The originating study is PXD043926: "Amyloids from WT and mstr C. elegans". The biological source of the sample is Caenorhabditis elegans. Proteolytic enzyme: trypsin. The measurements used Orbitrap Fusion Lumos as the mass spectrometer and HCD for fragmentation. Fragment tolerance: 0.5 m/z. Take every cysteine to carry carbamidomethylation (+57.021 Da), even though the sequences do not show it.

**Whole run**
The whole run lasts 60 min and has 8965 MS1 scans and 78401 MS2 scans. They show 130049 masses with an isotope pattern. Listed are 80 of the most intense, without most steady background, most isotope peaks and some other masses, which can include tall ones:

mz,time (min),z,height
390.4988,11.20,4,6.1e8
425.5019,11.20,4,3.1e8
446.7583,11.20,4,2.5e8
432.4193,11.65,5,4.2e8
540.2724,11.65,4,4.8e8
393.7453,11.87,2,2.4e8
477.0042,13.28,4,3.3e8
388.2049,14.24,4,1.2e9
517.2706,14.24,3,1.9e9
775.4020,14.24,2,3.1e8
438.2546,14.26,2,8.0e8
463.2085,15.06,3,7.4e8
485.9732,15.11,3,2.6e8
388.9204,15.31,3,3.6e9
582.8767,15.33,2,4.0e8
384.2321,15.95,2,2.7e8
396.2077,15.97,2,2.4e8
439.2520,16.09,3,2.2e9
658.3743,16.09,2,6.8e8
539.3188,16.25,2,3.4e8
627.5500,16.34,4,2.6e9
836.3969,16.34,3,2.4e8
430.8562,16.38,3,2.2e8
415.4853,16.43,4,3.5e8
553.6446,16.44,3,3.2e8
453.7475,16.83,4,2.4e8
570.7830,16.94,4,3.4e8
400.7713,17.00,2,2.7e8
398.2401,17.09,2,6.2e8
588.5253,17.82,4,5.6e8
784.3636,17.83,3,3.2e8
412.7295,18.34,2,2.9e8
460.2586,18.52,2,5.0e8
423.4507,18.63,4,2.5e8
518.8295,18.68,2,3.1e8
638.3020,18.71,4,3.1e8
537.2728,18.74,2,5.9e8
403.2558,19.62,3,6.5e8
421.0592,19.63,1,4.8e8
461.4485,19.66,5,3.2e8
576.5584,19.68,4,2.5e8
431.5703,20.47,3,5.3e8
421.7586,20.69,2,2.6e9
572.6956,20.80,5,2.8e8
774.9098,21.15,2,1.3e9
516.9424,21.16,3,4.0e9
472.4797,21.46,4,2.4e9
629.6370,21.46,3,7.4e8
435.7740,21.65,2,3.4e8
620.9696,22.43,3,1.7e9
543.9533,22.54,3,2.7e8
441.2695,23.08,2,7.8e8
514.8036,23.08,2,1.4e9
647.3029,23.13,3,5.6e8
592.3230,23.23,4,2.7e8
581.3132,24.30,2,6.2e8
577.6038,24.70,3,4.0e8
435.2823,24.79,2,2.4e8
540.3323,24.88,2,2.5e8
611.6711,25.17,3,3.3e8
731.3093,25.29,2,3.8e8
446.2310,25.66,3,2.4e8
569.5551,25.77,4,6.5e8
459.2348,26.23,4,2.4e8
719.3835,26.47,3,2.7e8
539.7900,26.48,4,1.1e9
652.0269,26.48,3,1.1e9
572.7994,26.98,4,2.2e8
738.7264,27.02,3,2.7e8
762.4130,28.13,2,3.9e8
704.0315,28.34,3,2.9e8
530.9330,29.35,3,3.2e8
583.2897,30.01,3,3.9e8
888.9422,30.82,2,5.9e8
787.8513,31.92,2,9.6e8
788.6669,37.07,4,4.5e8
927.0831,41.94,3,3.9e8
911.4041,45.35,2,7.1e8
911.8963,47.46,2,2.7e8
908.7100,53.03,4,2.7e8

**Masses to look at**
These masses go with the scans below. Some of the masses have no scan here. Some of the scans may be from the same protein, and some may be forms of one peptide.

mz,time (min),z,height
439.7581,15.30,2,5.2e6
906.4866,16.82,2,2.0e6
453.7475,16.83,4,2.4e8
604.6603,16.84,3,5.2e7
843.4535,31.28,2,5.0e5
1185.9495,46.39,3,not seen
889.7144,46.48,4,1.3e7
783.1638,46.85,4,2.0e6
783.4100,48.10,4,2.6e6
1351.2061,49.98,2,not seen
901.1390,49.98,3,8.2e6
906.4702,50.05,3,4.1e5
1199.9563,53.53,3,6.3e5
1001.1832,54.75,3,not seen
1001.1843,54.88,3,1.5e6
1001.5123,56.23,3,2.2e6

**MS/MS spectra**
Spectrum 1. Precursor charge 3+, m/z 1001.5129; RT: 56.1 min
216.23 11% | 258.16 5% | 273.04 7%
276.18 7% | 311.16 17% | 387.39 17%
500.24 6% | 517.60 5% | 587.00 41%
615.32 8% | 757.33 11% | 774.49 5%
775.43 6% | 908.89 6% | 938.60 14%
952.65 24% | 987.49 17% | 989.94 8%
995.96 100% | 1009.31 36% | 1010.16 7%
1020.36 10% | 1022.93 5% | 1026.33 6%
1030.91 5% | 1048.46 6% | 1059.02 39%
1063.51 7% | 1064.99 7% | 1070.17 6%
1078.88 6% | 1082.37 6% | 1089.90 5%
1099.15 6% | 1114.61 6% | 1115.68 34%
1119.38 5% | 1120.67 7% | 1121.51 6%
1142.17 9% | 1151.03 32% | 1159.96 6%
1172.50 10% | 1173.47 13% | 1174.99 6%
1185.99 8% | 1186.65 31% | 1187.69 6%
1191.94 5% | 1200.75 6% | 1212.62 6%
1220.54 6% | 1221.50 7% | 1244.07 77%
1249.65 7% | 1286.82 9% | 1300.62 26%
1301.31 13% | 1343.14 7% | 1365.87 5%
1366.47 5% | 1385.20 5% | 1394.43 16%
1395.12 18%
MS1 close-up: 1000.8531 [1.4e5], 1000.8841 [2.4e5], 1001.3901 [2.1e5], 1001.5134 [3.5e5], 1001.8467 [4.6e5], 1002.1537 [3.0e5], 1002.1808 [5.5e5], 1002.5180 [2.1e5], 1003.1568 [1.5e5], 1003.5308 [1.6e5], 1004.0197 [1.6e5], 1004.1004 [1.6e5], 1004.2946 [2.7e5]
Match: QSGMIDAALVLNQLTCN(deam)GVLEGIRICR
How sure: fairly confident, 90%
Peaks accounted for:
precursor-H2O+++: 995.96
y22++: 1244.07
y10++: 587.00
y18++: 1059.02
y17++: 1009.31
y9: 1115.68
y20++: 1151.03
y23++: 1300.62
y16++: 952.65
y25++: 1394.43
b2: 216.23
b8-NH3 or y6-NH3: 757.33
y10: 1172.50
b6-NH3: 615.32
b3: 273.04
b5-NH3: 500.24
y24++: 1365.87

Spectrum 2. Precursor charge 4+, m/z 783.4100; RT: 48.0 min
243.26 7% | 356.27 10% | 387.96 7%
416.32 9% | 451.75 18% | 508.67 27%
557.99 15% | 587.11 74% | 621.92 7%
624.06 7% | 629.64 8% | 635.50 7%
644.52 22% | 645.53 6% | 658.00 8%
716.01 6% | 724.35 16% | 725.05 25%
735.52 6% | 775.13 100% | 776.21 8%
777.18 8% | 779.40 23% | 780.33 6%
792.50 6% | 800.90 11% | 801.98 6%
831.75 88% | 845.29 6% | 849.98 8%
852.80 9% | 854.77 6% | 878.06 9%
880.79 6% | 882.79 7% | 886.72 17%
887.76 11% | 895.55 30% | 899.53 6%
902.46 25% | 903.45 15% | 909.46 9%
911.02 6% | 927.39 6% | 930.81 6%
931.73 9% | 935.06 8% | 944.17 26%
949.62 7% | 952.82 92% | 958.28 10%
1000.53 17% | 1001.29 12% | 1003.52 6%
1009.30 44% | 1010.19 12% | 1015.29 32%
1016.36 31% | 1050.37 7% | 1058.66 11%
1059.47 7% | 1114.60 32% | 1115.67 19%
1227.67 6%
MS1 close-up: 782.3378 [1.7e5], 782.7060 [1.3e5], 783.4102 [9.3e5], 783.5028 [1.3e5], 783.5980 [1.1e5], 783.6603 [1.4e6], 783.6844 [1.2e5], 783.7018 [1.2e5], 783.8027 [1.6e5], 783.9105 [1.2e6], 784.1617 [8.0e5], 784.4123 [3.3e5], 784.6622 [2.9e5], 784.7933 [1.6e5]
Relative to scan 1, the neutral mass is about 128.09 Da heavier. The peaks in common include scan 1's y9, y10++, y16++, y17++ and y18++.
Match: KQSGMIDAALVLNQLTCN(deam)GVLEGIRICR
How sure: fairly confident, 95%
Peaks accounted for:
y13++: 775.13
y16++: 952.82
y14++: 831.75
y10++: 587.11
y17++: 1009.30
b11 or b21++: 1114.60
y15++: 895.55
b10++ or y8++: 508.67
b9: 902.46
y11++: 644.52
y9: 1115.67
b9++: 451.75
y12++: 724.35
y7: 903.45
b11++: 557.99
y18++: 1058.66
b8++: 416.32
y6++: 387.96
b12: 1227.67
b14++: 735.52

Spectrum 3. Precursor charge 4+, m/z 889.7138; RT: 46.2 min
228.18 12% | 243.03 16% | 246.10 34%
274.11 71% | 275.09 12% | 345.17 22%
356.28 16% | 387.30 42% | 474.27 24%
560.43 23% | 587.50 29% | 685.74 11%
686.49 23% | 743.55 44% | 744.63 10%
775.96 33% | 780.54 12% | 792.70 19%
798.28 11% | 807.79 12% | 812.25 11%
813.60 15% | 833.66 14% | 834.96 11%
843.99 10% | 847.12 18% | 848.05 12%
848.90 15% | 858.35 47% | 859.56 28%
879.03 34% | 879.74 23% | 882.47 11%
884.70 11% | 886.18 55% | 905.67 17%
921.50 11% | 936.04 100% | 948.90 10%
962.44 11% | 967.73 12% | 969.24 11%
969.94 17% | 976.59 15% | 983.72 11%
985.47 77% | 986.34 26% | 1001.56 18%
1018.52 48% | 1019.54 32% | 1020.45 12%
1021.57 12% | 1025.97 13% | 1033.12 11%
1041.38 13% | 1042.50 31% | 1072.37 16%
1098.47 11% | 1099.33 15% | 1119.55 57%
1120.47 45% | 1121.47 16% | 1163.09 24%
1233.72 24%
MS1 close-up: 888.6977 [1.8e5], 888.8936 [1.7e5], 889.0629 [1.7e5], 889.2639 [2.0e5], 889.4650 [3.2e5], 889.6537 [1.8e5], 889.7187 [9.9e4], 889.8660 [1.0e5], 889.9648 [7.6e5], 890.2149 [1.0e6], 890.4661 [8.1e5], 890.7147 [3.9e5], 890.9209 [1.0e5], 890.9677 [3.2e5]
Match: CIIPNEKKQSGMIDAALVLNQLTCN(deam)GVLEGIR
How sure: confident, 98%
Peaks accounted for:
b18++: 985.47
b2: 274.11
y10: 1119.55
y9: 1018.52
y8: 858.35
y10 isotope: 1120.47
y7: 743.55
b3: 387.30
a2: 246.10
b16++: 879.03
y9 isotope: 1019.54
y5: 587.50
b21++: 1163.09
y4: 474.27
y10++: 560.43
y6: 686.49
y3: 345.17
b23+++: 847.12
y9-NH3: 1001.56
b20++: 1098.47
b8: 983.72
y7 isotope: 744.63

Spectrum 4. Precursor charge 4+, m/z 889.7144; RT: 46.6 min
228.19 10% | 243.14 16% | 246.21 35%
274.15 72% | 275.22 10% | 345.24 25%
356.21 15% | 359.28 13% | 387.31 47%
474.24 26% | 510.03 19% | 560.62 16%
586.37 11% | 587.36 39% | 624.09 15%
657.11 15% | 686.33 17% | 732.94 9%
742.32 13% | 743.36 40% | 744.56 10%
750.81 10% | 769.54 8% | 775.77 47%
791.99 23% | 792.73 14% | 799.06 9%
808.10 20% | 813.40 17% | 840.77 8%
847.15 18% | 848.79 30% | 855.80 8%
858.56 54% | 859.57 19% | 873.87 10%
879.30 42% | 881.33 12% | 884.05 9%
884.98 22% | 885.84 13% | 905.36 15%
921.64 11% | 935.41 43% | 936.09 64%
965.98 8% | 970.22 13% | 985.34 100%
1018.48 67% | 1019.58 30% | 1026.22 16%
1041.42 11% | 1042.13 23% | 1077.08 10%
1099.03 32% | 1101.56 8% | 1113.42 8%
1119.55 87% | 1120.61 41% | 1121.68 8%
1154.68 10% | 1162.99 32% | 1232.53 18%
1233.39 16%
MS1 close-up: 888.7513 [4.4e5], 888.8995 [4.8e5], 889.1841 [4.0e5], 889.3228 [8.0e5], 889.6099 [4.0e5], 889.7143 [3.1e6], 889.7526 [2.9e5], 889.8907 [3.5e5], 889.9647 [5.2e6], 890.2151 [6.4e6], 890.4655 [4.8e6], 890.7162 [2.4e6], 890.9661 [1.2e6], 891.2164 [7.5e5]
The same precursor as scan 3 and at about the same time. The peaks in common include that scan's y3, y4, y5, y6, y7, y8, y9 and y10.
Match: CIIPNEKKQSGMIDAALVLNQLTCN(deam)GVLEGIR
How sure: confident, 98%
Peaks accounted for:
b18++: 985.34
y10: 1119.55
b2: 274.15
y9: 1018.48
y17++: 936.09
y8: 858.56
b21+++: 775.77
b3: 387.31
b17++: 935.41
b16++: 879.30
y10 isotope: 1120.61
y7: 743.36
y5: 587.36
a2: 246.21
b21++: 1162.99
b20++: 1099.03
y9 isotope: 1019.58
y4: 474.24
y3: 345.24
b14++: 808.10
y8 isotope: 859.57
y11: 1232.53
y6: 686.33
b22+++: 813.40
y11 isotope: 1233.39
a3: 359.28
b19++: 1041.42
y7 isotope: 744.56
y10-H2O: 1101.56

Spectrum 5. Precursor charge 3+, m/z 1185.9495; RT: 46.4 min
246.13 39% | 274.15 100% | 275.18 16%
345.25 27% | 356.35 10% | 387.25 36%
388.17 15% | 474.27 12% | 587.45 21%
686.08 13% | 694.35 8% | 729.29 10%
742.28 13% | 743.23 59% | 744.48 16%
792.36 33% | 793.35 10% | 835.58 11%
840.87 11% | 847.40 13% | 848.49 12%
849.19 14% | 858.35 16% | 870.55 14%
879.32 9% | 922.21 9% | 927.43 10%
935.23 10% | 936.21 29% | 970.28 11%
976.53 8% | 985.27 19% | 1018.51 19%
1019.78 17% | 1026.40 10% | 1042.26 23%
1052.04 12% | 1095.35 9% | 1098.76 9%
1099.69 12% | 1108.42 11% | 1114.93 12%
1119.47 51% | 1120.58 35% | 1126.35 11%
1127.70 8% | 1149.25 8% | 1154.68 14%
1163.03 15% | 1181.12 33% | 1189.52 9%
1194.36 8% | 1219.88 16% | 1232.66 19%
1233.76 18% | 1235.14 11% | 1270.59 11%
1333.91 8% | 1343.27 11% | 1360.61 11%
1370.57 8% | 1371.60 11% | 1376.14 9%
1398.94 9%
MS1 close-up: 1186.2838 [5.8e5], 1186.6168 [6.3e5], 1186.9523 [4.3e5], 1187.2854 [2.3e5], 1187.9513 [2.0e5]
Same neutral mass as scan 3, in a different charge state and at about the same time. Shared peaks include scan 3's b18++, b20++, y3, y4, y5, y8, y9 and y10.
Match: CIIPNEKKQSGMIDAALVLNQLTCN(deam)GVLEGIR
How sure: fairly confident, 95%
Peaks accounted for:
b2: 274.15
y10: 1119.47
a2: 246.13
b3: 387.25
y10 isotope: 1120.58
y17++: 936.21
y3: 345.25
y5: 587.45
y11: 1232.66
y9: 1018.51
b18++: 985.27
y11 isotope: 1233.76
y8: 858.35
y4: 474.27
y12: 1360.61
b20++: 1098.76
b12++: 694.35

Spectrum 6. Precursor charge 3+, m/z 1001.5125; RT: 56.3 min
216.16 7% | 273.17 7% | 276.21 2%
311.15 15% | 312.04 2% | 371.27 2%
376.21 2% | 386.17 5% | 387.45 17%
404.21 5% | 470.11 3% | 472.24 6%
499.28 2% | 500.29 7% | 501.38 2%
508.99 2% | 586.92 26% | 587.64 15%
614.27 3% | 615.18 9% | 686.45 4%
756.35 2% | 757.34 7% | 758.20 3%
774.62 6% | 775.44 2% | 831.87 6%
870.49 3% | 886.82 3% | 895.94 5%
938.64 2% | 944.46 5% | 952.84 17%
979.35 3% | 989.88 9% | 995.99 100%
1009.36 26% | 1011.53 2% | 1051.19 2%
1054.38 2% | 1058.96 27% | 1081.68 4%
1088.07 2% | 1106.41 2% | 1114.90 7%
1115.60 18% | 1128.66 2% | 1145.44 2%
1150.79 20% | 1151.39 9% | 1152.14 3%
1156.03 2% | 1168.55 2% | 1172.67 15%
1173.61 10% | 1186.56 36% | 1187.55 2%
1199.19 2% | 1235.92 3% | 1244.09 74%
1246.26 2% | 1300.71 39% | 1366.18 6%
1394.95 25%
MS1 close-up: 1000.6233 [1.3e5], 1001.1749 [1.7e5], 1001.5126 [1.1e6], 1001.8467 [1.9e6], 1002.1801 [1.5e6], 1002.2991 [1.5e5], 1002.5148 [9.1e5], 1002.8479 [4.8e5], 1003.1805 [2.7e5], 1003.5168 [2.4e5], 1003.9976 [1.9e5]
Same precursor as scan 1 and at about the same time. Recurring here: scan 1's y9, y10, y10++, y16++, y17++, y18++, y20++ and y22++.
Match: QSGMIDAALVLNQLTCN(deam)GVLEGIRICR
How sure: fairly confident, 90%
Peaks accounted for:
y22++: 1244.09
y21++: 1186.56
y18++: 1058.96
y17++: 1009.36
y10++: 586.92
y20++: 1150.79
y9: 1115.60
y16++: 952.84
y10: 1172.67
y10 isotope: 1173.61
b6-NH3: 615.18
b3: 273.17
b2: 216.16
b5-NH3: 500.29
b4: 404.21
b4-H2O: 386.17
b11-H2O: 1081.68
b9-NH3: 870.49
b6-H2O: 614.27
a4: 376.21
y8++: 508.99
b5-NH3 isotope: 501.38

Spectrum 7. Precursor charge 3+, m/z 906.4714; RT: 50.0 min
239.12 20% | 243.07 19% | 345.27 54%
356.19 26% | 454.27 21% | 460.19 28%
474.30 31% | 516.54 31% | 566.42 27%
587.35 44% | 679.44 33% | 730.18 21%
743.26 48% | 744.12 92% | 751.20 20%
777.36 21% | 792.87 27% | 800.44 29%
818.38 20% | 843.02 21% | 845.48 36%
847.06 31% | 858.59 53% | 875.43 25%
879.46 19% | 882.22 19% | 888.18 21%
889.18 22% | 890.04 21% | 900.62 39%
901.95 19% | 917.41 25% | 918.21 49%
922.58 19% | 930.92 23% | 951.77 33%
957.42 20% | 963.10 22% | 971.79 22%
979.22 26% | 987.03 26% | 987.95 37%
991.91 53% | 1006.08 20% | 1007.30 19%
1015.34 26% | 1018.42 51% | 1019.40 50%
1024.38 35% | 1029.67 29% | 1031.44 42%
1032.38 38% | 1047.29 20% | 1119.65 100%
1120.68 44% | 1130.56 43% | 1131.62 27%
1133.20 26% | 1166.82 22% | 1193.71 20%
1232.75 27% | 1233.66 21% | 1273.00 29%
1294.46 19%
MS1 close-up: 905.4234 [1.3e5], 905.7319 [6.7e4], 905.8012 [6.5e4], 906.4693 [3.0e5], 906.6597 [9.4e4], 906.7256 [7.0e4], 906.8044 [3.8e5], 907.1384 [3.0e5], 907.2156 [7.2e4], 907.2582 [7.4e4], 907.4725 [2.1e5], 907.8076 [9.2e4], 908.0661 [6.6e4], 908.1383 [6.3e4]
Against scan 3, the neutral mass is about 838.43 Da lighter. The peaks in common include scan 3's y3, y4, y5, y8, y9 and y10. Moved by the same mass, divided by the ion's charge: that scan's b20++ to 679.44 (b13++ here).
Match: KQSGM(ox)IDAALVLNQLTCN(deam)GVLEGIR
How sure: fairly confident, 90%
Peaks accounted for:
y10: 1119.65
y3: 345.27
y8: 858.59
y9: 1018.42
b9: 918.21
y7 or b14++: 743.26
y10 isotope: 1120.68
y5: 587.35
b11: 1130.56
b10: 1031.44
b18++: 987.95
b13++: 679.44
b10++: 516.54
y4: 474.30
b11 isotope: 1131.62
y11: 1232.75
b17++: 930.92
y18++: 971.79
y11 isotope: 1233.66
b2-H2O: 239.12

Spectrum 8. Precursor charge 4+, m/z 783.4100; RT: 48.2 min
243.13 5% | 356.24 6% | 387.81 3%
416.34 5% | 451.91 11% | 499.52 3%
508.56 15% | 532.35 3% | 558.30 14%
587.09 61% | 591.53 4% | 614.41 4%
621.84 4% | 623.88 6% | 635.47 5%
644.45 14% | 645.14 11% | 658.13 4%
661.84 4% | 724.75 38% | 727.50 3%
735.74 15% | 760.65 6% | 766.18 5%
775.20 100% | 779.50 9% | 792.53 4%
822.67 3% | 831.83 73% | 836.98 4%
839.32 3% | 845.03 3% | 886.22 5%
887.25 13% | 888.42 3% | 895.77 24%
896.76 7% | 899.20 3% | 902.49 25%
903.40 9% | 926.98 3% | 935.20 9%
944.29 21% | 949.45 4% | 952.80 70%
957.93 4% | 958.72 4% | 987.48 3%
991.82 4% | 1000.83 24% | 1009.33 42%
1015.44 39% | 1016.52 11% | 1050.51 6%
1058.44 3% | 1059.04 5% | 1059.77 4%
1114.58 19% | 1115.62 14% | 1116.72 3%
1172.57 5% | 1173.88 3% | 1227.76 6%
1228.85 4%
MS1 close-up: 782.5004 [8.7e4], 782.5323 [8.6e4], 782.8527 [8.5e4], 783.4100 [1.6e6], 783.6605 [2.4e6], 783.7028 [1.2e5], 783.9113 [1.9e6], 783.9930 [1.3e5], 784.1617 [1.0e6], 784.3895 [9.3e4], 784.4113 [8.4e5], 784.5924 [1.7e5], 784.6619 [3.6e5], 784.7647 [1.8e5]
Same precursor as scan 2 and at about the same time. The peaks in common include that scan's y10++, y11++, y12++, y13++, y14++, y15++, y16++ and y17++.
Match: KQSGMIDAALVLNQLTCN(deam)GVLEGIRICR
How sure: confident, 98%
Peaks accounted for:
y13++: 775.20
y14++: 831.83
y16++: 952.80
y10++: 587.09
y17++: 1009.33
b10: 1015.44
y12++: 724.75
b9: 902.49
y15++: 895.77
b11 or b21++: 1114.58
b10++ or y8++: 508.56
b14++: 735.74
y11++: 644.45
y9++ or b11++: 558.30
b6: 645.14
b9++: 451.91
b12: 1227.76
y10: 1172.57
b8++: 416.34
b12 isotope: 1228.85
b12++: 614.41
b5: 532.35
y6++: 387.81

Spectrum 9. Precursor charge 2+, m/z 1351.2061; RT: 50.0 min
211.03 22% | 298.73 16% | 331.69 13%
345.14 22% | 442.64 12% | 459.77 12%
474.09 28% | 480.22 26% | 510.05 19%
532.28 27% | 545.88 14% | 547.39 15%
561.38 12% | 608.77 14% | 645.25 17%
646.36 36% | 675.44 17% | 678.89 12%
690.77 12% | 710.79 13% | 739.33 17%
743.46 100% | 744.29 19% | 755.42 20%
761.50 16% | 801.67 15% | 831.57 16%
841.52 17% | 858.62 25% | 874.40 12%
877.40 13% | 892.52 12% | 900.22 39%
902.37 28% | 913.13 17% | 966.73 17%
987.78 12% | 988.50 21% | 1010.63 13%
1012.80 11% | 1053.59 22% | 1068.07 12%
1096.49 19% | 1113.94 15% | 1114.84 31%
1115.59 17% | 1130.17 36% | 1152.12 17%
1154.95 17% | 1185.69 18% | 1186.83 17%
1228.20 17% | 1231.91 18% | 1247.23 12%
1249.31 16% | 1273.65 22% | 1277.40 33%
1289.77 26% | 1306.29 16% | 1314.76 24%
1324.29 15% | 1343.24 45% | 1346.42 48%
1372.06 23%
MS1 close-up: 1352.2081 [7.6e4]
Against scan 7, this peptide measures about 15.99 Da lighter. The peaks in common include that scan's y3, y4 and y8. Shifted by that mass: that scan's b9 to 902.37.
Match: KQSGMIDAALVLNQLTCN(deam)GVLEGIR
How sure: tentative, 50%
Peaks accounted for:
y7: 743.46
y16++: 900.22
b11 or b21++: 1114.84
y4: 474.09
b9: 902.37
b5: 532.28
y8: 858.62
y3: 345.14
b11-H2O: 1096.49
y7 isotope: 744.29
b6: 645.25
y8-NH3: 841.52
b8: 831.57
a9: 874.40

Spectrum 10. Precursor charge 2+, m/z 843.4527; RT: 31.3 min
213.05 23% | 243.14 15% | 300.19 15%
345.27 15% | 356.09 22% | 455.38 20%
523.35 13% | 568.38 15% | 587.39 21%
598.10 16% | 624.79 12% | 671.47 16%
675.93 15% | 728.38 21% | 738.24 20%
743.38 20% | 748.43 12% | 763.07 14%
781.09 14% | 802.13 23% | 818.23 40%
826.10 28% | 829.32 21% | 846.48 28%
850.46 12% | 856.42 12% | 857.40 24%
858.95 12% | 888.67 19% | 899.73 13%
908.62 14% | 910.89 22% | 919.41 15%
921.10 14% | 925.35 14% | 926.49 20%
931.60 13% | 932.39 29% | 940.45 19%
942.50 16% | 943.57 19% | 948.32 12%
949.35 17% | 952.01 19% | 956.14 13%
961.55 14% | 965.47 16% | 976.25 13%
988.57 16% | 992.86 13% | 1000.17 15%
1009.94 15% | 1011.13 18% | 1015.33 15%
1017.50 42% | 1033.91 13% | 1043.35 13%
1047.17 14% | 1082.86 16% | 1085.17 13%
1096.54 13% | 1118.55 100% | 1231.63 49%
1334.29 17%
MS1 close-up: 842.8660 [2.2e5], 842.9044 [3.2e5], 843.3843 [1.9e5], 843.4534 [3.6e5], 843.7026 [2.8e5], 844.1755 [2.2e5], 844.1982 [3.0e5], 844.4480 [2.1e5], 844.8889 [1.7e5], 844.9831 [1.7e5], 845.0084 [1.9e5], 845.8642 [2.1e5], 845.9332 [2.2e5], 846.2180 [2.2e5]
Relative to scan 3, the neutral mass is about 1869.94 Da lighter. Recurring here: that scan's y3, y5 and y7.
Match: VLNQLTCNGVLEGIR
How sure: confident, 99%
Peaks accounted for:
y10: 1118.55
y11: 1231.63
y9: 1017.50
y8: 857.40
b2: 213.05
b7: 829.32
y5: 587.39
b8-NH3: 926.49
y7: 743.38
b4: 455.38
b8: 943.57
b5: 568.38
y3: 345.27
b8-H2O: 925.35

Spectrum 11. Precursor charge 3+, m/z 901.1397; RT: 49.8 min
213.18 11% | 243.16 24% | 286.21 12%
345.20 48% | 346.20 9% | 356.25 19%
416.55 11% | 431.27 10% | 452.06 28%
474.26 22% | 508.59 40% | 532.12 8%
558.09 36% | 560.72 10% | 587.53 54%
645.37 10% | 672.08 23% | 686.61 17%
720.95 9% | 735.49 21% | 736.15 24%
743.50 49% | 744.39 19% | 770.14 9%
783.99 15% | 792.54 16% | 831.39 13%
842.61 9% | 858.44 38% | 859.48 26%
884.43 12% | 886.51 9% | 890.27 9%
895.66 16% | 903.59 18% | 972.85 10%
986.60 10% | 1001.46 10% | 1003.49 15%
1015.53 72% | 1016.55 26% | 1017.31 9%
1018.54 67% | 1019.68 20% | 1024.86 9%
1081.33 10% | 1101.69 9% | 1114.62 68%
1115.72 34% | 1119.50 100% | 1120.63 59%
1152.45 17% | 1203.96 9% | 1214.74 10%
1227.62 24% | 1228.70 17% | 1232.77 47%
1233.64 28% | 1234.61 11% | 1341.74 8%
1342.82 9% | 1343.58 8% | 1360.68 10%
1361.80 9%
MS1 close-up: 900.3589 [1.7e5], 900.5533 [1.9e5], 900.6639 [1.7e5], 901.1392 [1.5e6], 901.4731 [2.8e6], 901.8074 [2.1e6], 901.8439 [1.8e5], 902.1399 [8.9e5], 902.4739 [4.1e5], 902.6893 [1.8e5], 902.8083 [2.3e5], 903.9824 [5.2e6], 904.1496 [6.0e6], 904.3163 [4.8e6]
Against scan 7, this peptide measures about 16.00 Da lighter. Shared peaks include that scan's y3, y4, y5, y8, y9, y10 and y11. Shifted by that mass, divided by the ion's charge: that scan's b10 to 1015.53, b10++ to 508.59.
Match: KQSGMIDAALVLNQLTCN(deam)GVLEGIR
How sure: confident, 98%
Peaks accounted for:
y10: 1119.50
b10: 1015.53
b11 or b21++: 1114.62
y9: 1018.54
y10 isotope: 1120.63
y5: 587.53
y7: 743.50
y3: 345.20
y11: 1232.77
b10++: 508.59
y8: 858.44
b11++: 558.09
y11 isotope: 1233.64
b10 isotope: 1016.55
y8 isotope: 859.48
b12: 1227.62
y4: 474.26
b14++: 735.49
y9 isotope: 1019.68
y7 isotope: 744.39
b12 isotope: 1228.70
b8: 831.39
b9-H2O: 884.43
y9-NH3: 1001.46
y12: 1360.68
b6: 645.37
y12 isotope: 1361.80
b16++: 842.61
b5: 532.12
b13: 1341.74

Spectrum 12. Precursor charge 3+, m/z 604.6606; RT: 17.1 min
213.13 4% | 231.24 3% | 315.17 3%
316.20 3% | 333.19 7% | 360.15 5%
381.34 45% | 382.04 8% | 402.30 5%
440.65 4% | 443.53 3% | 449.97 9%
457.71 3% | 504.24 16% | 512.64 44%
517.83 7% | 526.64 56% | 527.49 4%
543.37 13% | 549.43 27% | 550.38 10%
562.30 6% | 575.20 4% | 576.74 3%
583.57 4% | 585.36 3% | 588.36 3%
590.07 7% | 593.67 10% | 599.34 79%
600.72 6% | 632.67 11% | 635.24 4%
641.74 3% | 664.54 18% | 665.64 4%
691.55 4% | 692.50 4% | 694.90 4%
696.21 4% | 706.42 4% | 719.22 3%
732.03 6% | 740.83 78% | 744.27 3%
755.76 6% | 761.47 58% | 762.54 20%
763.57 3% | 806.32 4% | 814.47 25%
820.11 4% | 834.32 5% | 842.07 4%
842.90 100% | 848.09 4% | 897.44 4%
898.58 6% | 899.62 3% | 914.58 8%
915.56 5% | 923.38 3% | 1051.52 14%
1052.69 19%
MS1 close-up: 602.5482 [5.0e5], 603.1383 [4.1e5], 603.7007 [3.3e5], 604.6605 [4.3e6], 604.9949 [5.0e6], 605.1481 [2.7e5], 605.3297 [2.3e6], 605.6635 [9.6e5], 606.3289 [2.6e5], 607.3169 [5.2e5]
Match: KGFPNRTLHPDFVQR
How sure: confident, 99%
Peaks accounted for:
y14++: 842.90
y12++: 740.83
y6: 761.47
b9++: 526.64
y6++: 381.34
y4: 549.43
y6 isotope: 762.54
y5: 664.54
b13+++: 504.24
b9: 1051.52
y13+++: 543.37
b11++: 632.67
y4 isotope: 550.38
y7++: 449.97
b8: 914.58
b3: 333.19
y7: 898.58
b8 isotope: 915.56
y3: 402.30
y5 isotope: 665.64
b3-NH3: 316.20
y7 isotope: 899.62

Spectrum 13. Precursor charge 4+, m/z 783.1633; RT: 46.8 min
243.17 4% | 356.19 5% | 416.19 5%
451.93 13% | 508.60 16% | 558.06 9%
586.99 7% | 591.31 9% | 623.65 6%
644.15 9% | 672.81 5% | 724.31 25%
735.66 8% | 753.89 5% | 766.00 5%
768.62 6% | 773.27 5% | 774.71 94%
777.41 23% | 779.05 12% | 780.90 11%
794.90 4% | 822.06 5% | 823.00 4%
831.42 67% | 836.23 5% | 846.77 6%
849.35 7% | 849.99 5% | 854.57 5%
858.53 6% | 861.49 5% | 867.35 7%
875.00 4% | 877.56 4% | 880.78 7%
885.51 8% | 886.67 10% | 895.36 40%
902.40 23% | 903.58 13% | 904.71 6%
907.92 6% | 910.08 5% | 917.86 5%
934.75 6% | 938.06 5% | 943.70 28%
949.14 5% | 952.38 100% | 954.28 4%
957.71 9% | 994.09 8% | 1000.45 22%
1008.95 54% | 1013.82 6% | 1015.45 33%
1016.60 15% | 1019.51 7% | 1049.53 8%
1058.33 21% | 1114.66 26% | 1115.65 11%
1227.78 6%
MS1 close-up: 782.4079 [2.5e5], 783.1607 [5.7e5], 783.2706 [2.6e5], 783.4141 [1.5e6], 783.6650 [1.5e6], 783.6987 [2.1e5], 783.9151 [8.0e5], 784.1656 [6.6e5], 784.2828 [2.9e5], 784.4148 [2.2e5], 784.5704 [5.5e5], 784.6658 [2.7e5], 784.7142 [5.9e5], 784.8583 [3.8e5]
Relative to scan 2, the neutral mass is about 0.99 Da lighter. The peaks in common include that scan's b14++, y10++, y11++, y12++, y15++, y16++, y17++ and y18++.
Match: KQSGMIDAALVLNQLTCNGVLEGIRICR
How sure: confident, 99%
Peaks accounted for:
y16++: 952.38
y6 or y13++: 774.71
b8 or y14++: 831.42
y17++: 1008.95
y15++: 895.36
b10: 1015.45
b11 or y19++: 1114.66
y12++: 724.31
b9: 902.40
y18++: 1058.33
b9++: 451.93
precursor-H2O++++: 779.05
y11++: 644.15
b11++: 558.06
b14++: 735.66
y10++: 586.99
b12: 1227.78
b8++: 416.19

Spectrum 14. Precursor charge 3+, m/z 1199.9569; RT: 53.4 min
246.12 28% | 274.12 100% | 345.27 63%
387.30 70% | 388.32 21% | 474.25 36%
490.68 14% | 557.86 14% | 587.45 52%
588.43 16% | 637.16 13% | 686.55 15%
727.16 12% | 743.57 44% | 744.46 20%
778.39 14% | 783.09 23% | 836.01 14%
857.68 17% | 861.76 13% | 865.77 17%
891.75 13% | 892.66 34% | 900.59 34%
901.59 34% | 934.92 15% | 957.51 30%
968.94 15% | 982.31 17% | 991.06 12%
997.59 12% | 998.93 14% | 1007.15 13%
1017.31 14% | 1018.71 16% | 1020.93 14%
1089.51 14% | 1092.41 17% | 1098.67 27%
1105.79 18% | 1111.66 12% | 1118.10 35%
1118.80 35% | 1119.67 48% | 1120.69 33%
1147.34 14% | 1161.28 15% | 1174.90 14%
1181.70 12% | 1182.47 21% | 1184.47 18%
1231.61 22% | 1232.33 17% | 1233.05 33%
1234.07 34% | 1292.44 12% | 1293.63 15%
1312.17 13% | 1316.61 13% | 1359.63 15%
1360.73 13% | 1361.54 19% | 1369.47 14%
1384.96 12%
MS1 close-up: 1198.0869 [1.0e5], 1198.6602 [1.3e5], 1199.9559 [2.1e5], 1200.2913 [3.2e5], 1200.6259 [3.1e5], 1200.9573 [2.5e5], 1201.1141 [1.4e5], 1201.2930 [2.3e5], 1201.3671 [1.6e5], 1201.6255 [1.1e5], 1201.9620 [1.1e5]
Match: CIIPNEK(carb)KQSGMIDAALVLNQLTCNGVLEGIR
How sure: doubtful, 20%
Runners-up: CIIPNEKK(carb)QSGMIDAALVLNQLTCNGVLEGIR (doubtful, 15%)
Positional isomers that this scan does not fully resolve.
Fragments explained for the leading candidate:
b2: 274.12
b3: 387.30
y3: 345.27
y5: 587.45
y7: 743.57
y4: 474.25
y10: 1118.80
a2: 246.12
y11: 1231.61
b3 isotope: 388.32
y7 isotope: 744.46
b21++: 1184.47
y8: 857.68
y5 isotope: 588.43
y12: 1359.63
y6: 686.55
y9: 1017.31
y12 isotope: 1360.73
b18-H2O++: 997.59

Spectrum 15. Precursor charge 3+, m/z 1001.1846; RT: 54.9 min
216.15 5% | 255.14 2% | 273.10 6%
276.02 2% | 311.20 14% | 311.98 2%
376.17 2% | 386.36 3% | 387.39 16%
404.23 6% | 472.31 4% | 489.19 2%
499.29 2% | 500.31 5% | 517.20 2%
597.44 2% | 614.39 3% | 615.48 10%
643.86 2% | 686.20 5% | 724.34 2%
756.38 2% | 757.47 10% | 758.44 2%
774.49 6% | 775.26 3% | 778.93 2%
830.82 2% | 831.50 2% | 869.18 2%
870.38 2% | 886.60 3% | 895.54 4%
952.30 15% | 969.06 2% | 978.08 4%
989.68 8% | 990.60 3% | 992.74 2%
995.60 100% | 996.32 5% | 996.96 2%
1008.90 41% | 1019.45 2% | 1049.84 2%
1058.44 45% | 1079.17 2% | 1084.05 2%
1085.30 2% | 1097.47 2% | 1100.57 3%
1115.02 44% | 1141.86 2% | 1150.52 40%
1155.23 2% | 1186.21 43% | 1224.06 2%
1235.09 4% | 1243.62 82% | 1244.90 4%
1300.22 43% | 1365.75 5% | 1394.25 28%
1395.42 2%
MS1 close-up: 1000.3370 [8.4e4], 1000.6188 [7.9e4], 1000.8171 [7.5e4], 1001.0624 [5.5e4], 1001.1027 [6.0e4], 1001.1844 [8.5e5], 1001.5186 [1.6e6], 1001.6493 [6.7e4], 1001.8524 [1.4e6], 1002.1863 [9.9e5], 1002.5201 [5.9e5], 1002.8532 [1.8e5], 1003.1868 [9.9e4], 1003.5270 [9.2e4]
Relative to scan 6, this peptide measures about 0.98 Da lighter. Recurring here: that scan's b2, b3, b4, y17++, y20++ and y22++.
Match: QSGMIDAALVLNQLTCNGVLEGIRICR
How sure: confident, 99%
Peaks accounted for:
precursor-H2O+++: 995.60
y22++: 1243.62
y18++: 1058.44
y19++ or b21++: 1115.02
y17++: 1008.90
y20++: 1150.52
y16++: 952.30
y6-NH3: 757.47
b3: 273.10
b4: 404.23
b5-NH3: 500.31
b2: 216.15
b6-H2O: 614.39
y11++: 643.86
b9-NH3: 870.38
b5: 517.20
y6-NH3 isotope: 758.44

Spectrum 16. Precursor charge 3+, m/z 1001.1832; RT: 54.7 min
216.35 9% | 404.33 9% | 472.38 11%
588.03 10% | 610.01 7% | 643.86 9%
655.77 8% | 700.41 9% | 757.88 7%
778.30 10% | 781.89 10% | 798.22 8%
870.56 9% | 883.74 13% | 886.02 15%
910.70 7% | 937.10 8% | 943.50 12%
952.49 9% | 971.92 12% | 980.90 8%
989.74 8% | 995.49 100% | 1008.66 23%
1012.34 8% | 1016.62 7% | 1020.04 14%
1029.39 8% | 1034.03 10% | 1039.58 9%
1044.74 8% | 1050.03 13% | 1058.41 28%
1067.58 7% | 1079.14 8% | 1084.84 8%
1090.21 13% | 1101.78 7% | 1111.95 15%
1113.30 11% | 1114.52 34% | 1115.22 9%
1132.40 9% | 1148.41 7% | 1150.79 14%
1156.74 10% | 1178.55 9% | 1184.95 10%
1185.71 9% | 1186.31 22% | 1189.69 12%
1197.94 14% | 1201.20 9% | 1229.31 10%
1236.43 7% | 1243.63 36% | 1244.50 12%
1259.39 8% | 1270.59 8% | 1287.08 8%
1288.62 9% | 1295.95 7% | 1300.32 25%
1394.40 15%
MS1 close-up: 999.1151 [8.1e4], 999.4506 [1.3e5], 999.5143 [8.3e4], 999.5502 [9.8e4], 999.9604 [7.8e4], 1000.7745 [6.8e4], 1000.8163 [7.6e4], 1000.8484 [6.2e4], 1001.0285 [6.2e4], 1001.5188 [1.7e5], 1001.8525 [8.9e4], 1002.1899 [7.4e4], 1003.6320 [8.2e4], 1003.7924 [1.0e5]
Same precursor as scan 15 and at about the same time. Shared peaks include scan 15's b4, y11++, y17++, y18++ and y22++.
Match: QSGMIDAALVLNQLTCNGVLEGIRICR
How sure: fairly confident, 90%
Peaks accounted for:
precursor-H2O+++: 995.49
y22++: 1243.63
b21++ or y19++: 1114.52
y18++: 1058.41
y17++: 1008.66
y15-H2O++: 886.02
b20++: 1050.03
b15++: 778.30
y11++: 643.86
y5-NH3: 700.41
b4: 404.33
y24+++: 910.70
y8: 1016.62

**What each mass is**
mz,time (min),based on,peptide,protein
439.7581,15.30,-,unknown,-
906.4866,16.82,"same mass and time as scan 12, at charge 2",KGFPNRTLHPDFVQR,unc-54 (or a close relative)
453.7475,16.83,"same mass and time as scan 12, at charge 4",KGFPNRTLHPDFVQR,unc-54 (or a close relative)
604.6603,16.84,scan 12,KGFPNRTLHPDFVQR,unc-54 (or a close relative)
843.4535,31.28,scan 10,VLNQLTCNGVLEGIR,unc-54 (or a close relative)
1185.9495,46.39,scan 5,CIIPNEKKQSGMIDAALVLNQLTCN(deam)GVLEGIR,unc-54 (or a close relative)
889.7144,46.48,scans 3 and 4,CIIPNEKKQSGMIDAALVLNQLTCN(deam)GVLEGIR,unc-54 (or a close relative)
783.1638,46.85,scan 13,KQSGMIDAALVLNQLTCNGVLEGIRICR,unc-54 (or a close relative)
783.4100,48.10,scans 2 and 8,KQSGMIDAALVLNQLTCN(deam)GVLEGIRICR,unc-54 (or a close relative)
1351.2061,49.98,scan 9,KQSGMIDAALVLNQLTCN(deam)GVLEGIR (uncertain),"unc-54 (or a close relative), if the peptide is right"
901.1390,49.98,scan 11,KQSGMIDAALVLNQLTCN(deam)GVLEGIR,unc-54 (or a close relative)
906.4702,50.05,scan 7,KQSGM(ox)IDAALVLNQLTCN(deam)GVLEGIR,unc-54 (or a close relative)
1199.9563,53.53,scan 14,CIIPNEK(carb)KQSGMIDAALVLNQLTCNGVLEGIR (only a guess),"unc-54 (or a close relative), if the peptide is right"
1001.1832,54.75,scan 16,QSGMIDAALVLNQLTCNGVLEGIRICR,unc-54 (or a close relative)
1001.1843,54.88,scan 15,QSGMIDAALVLNQLTCNGVLEGIRICR,unc-54 (or a close relative)
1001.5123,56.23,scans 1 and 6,QSGMIDAALVLNQLTCN(deam)GVLEGIRICR,unc-54 (or a close relative)

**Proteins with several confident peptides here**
- Scans 1, 2, 3, 4, 5, 6, 7, 8, 10, 11, 12, 13, 15 and 16: 6 peptides of Myosin-4 (unc-54, P02566). These scans cover residues 679-728 of its 1963 residues. Each could also come from a close relative. Scans 9 and 14 may belong here too.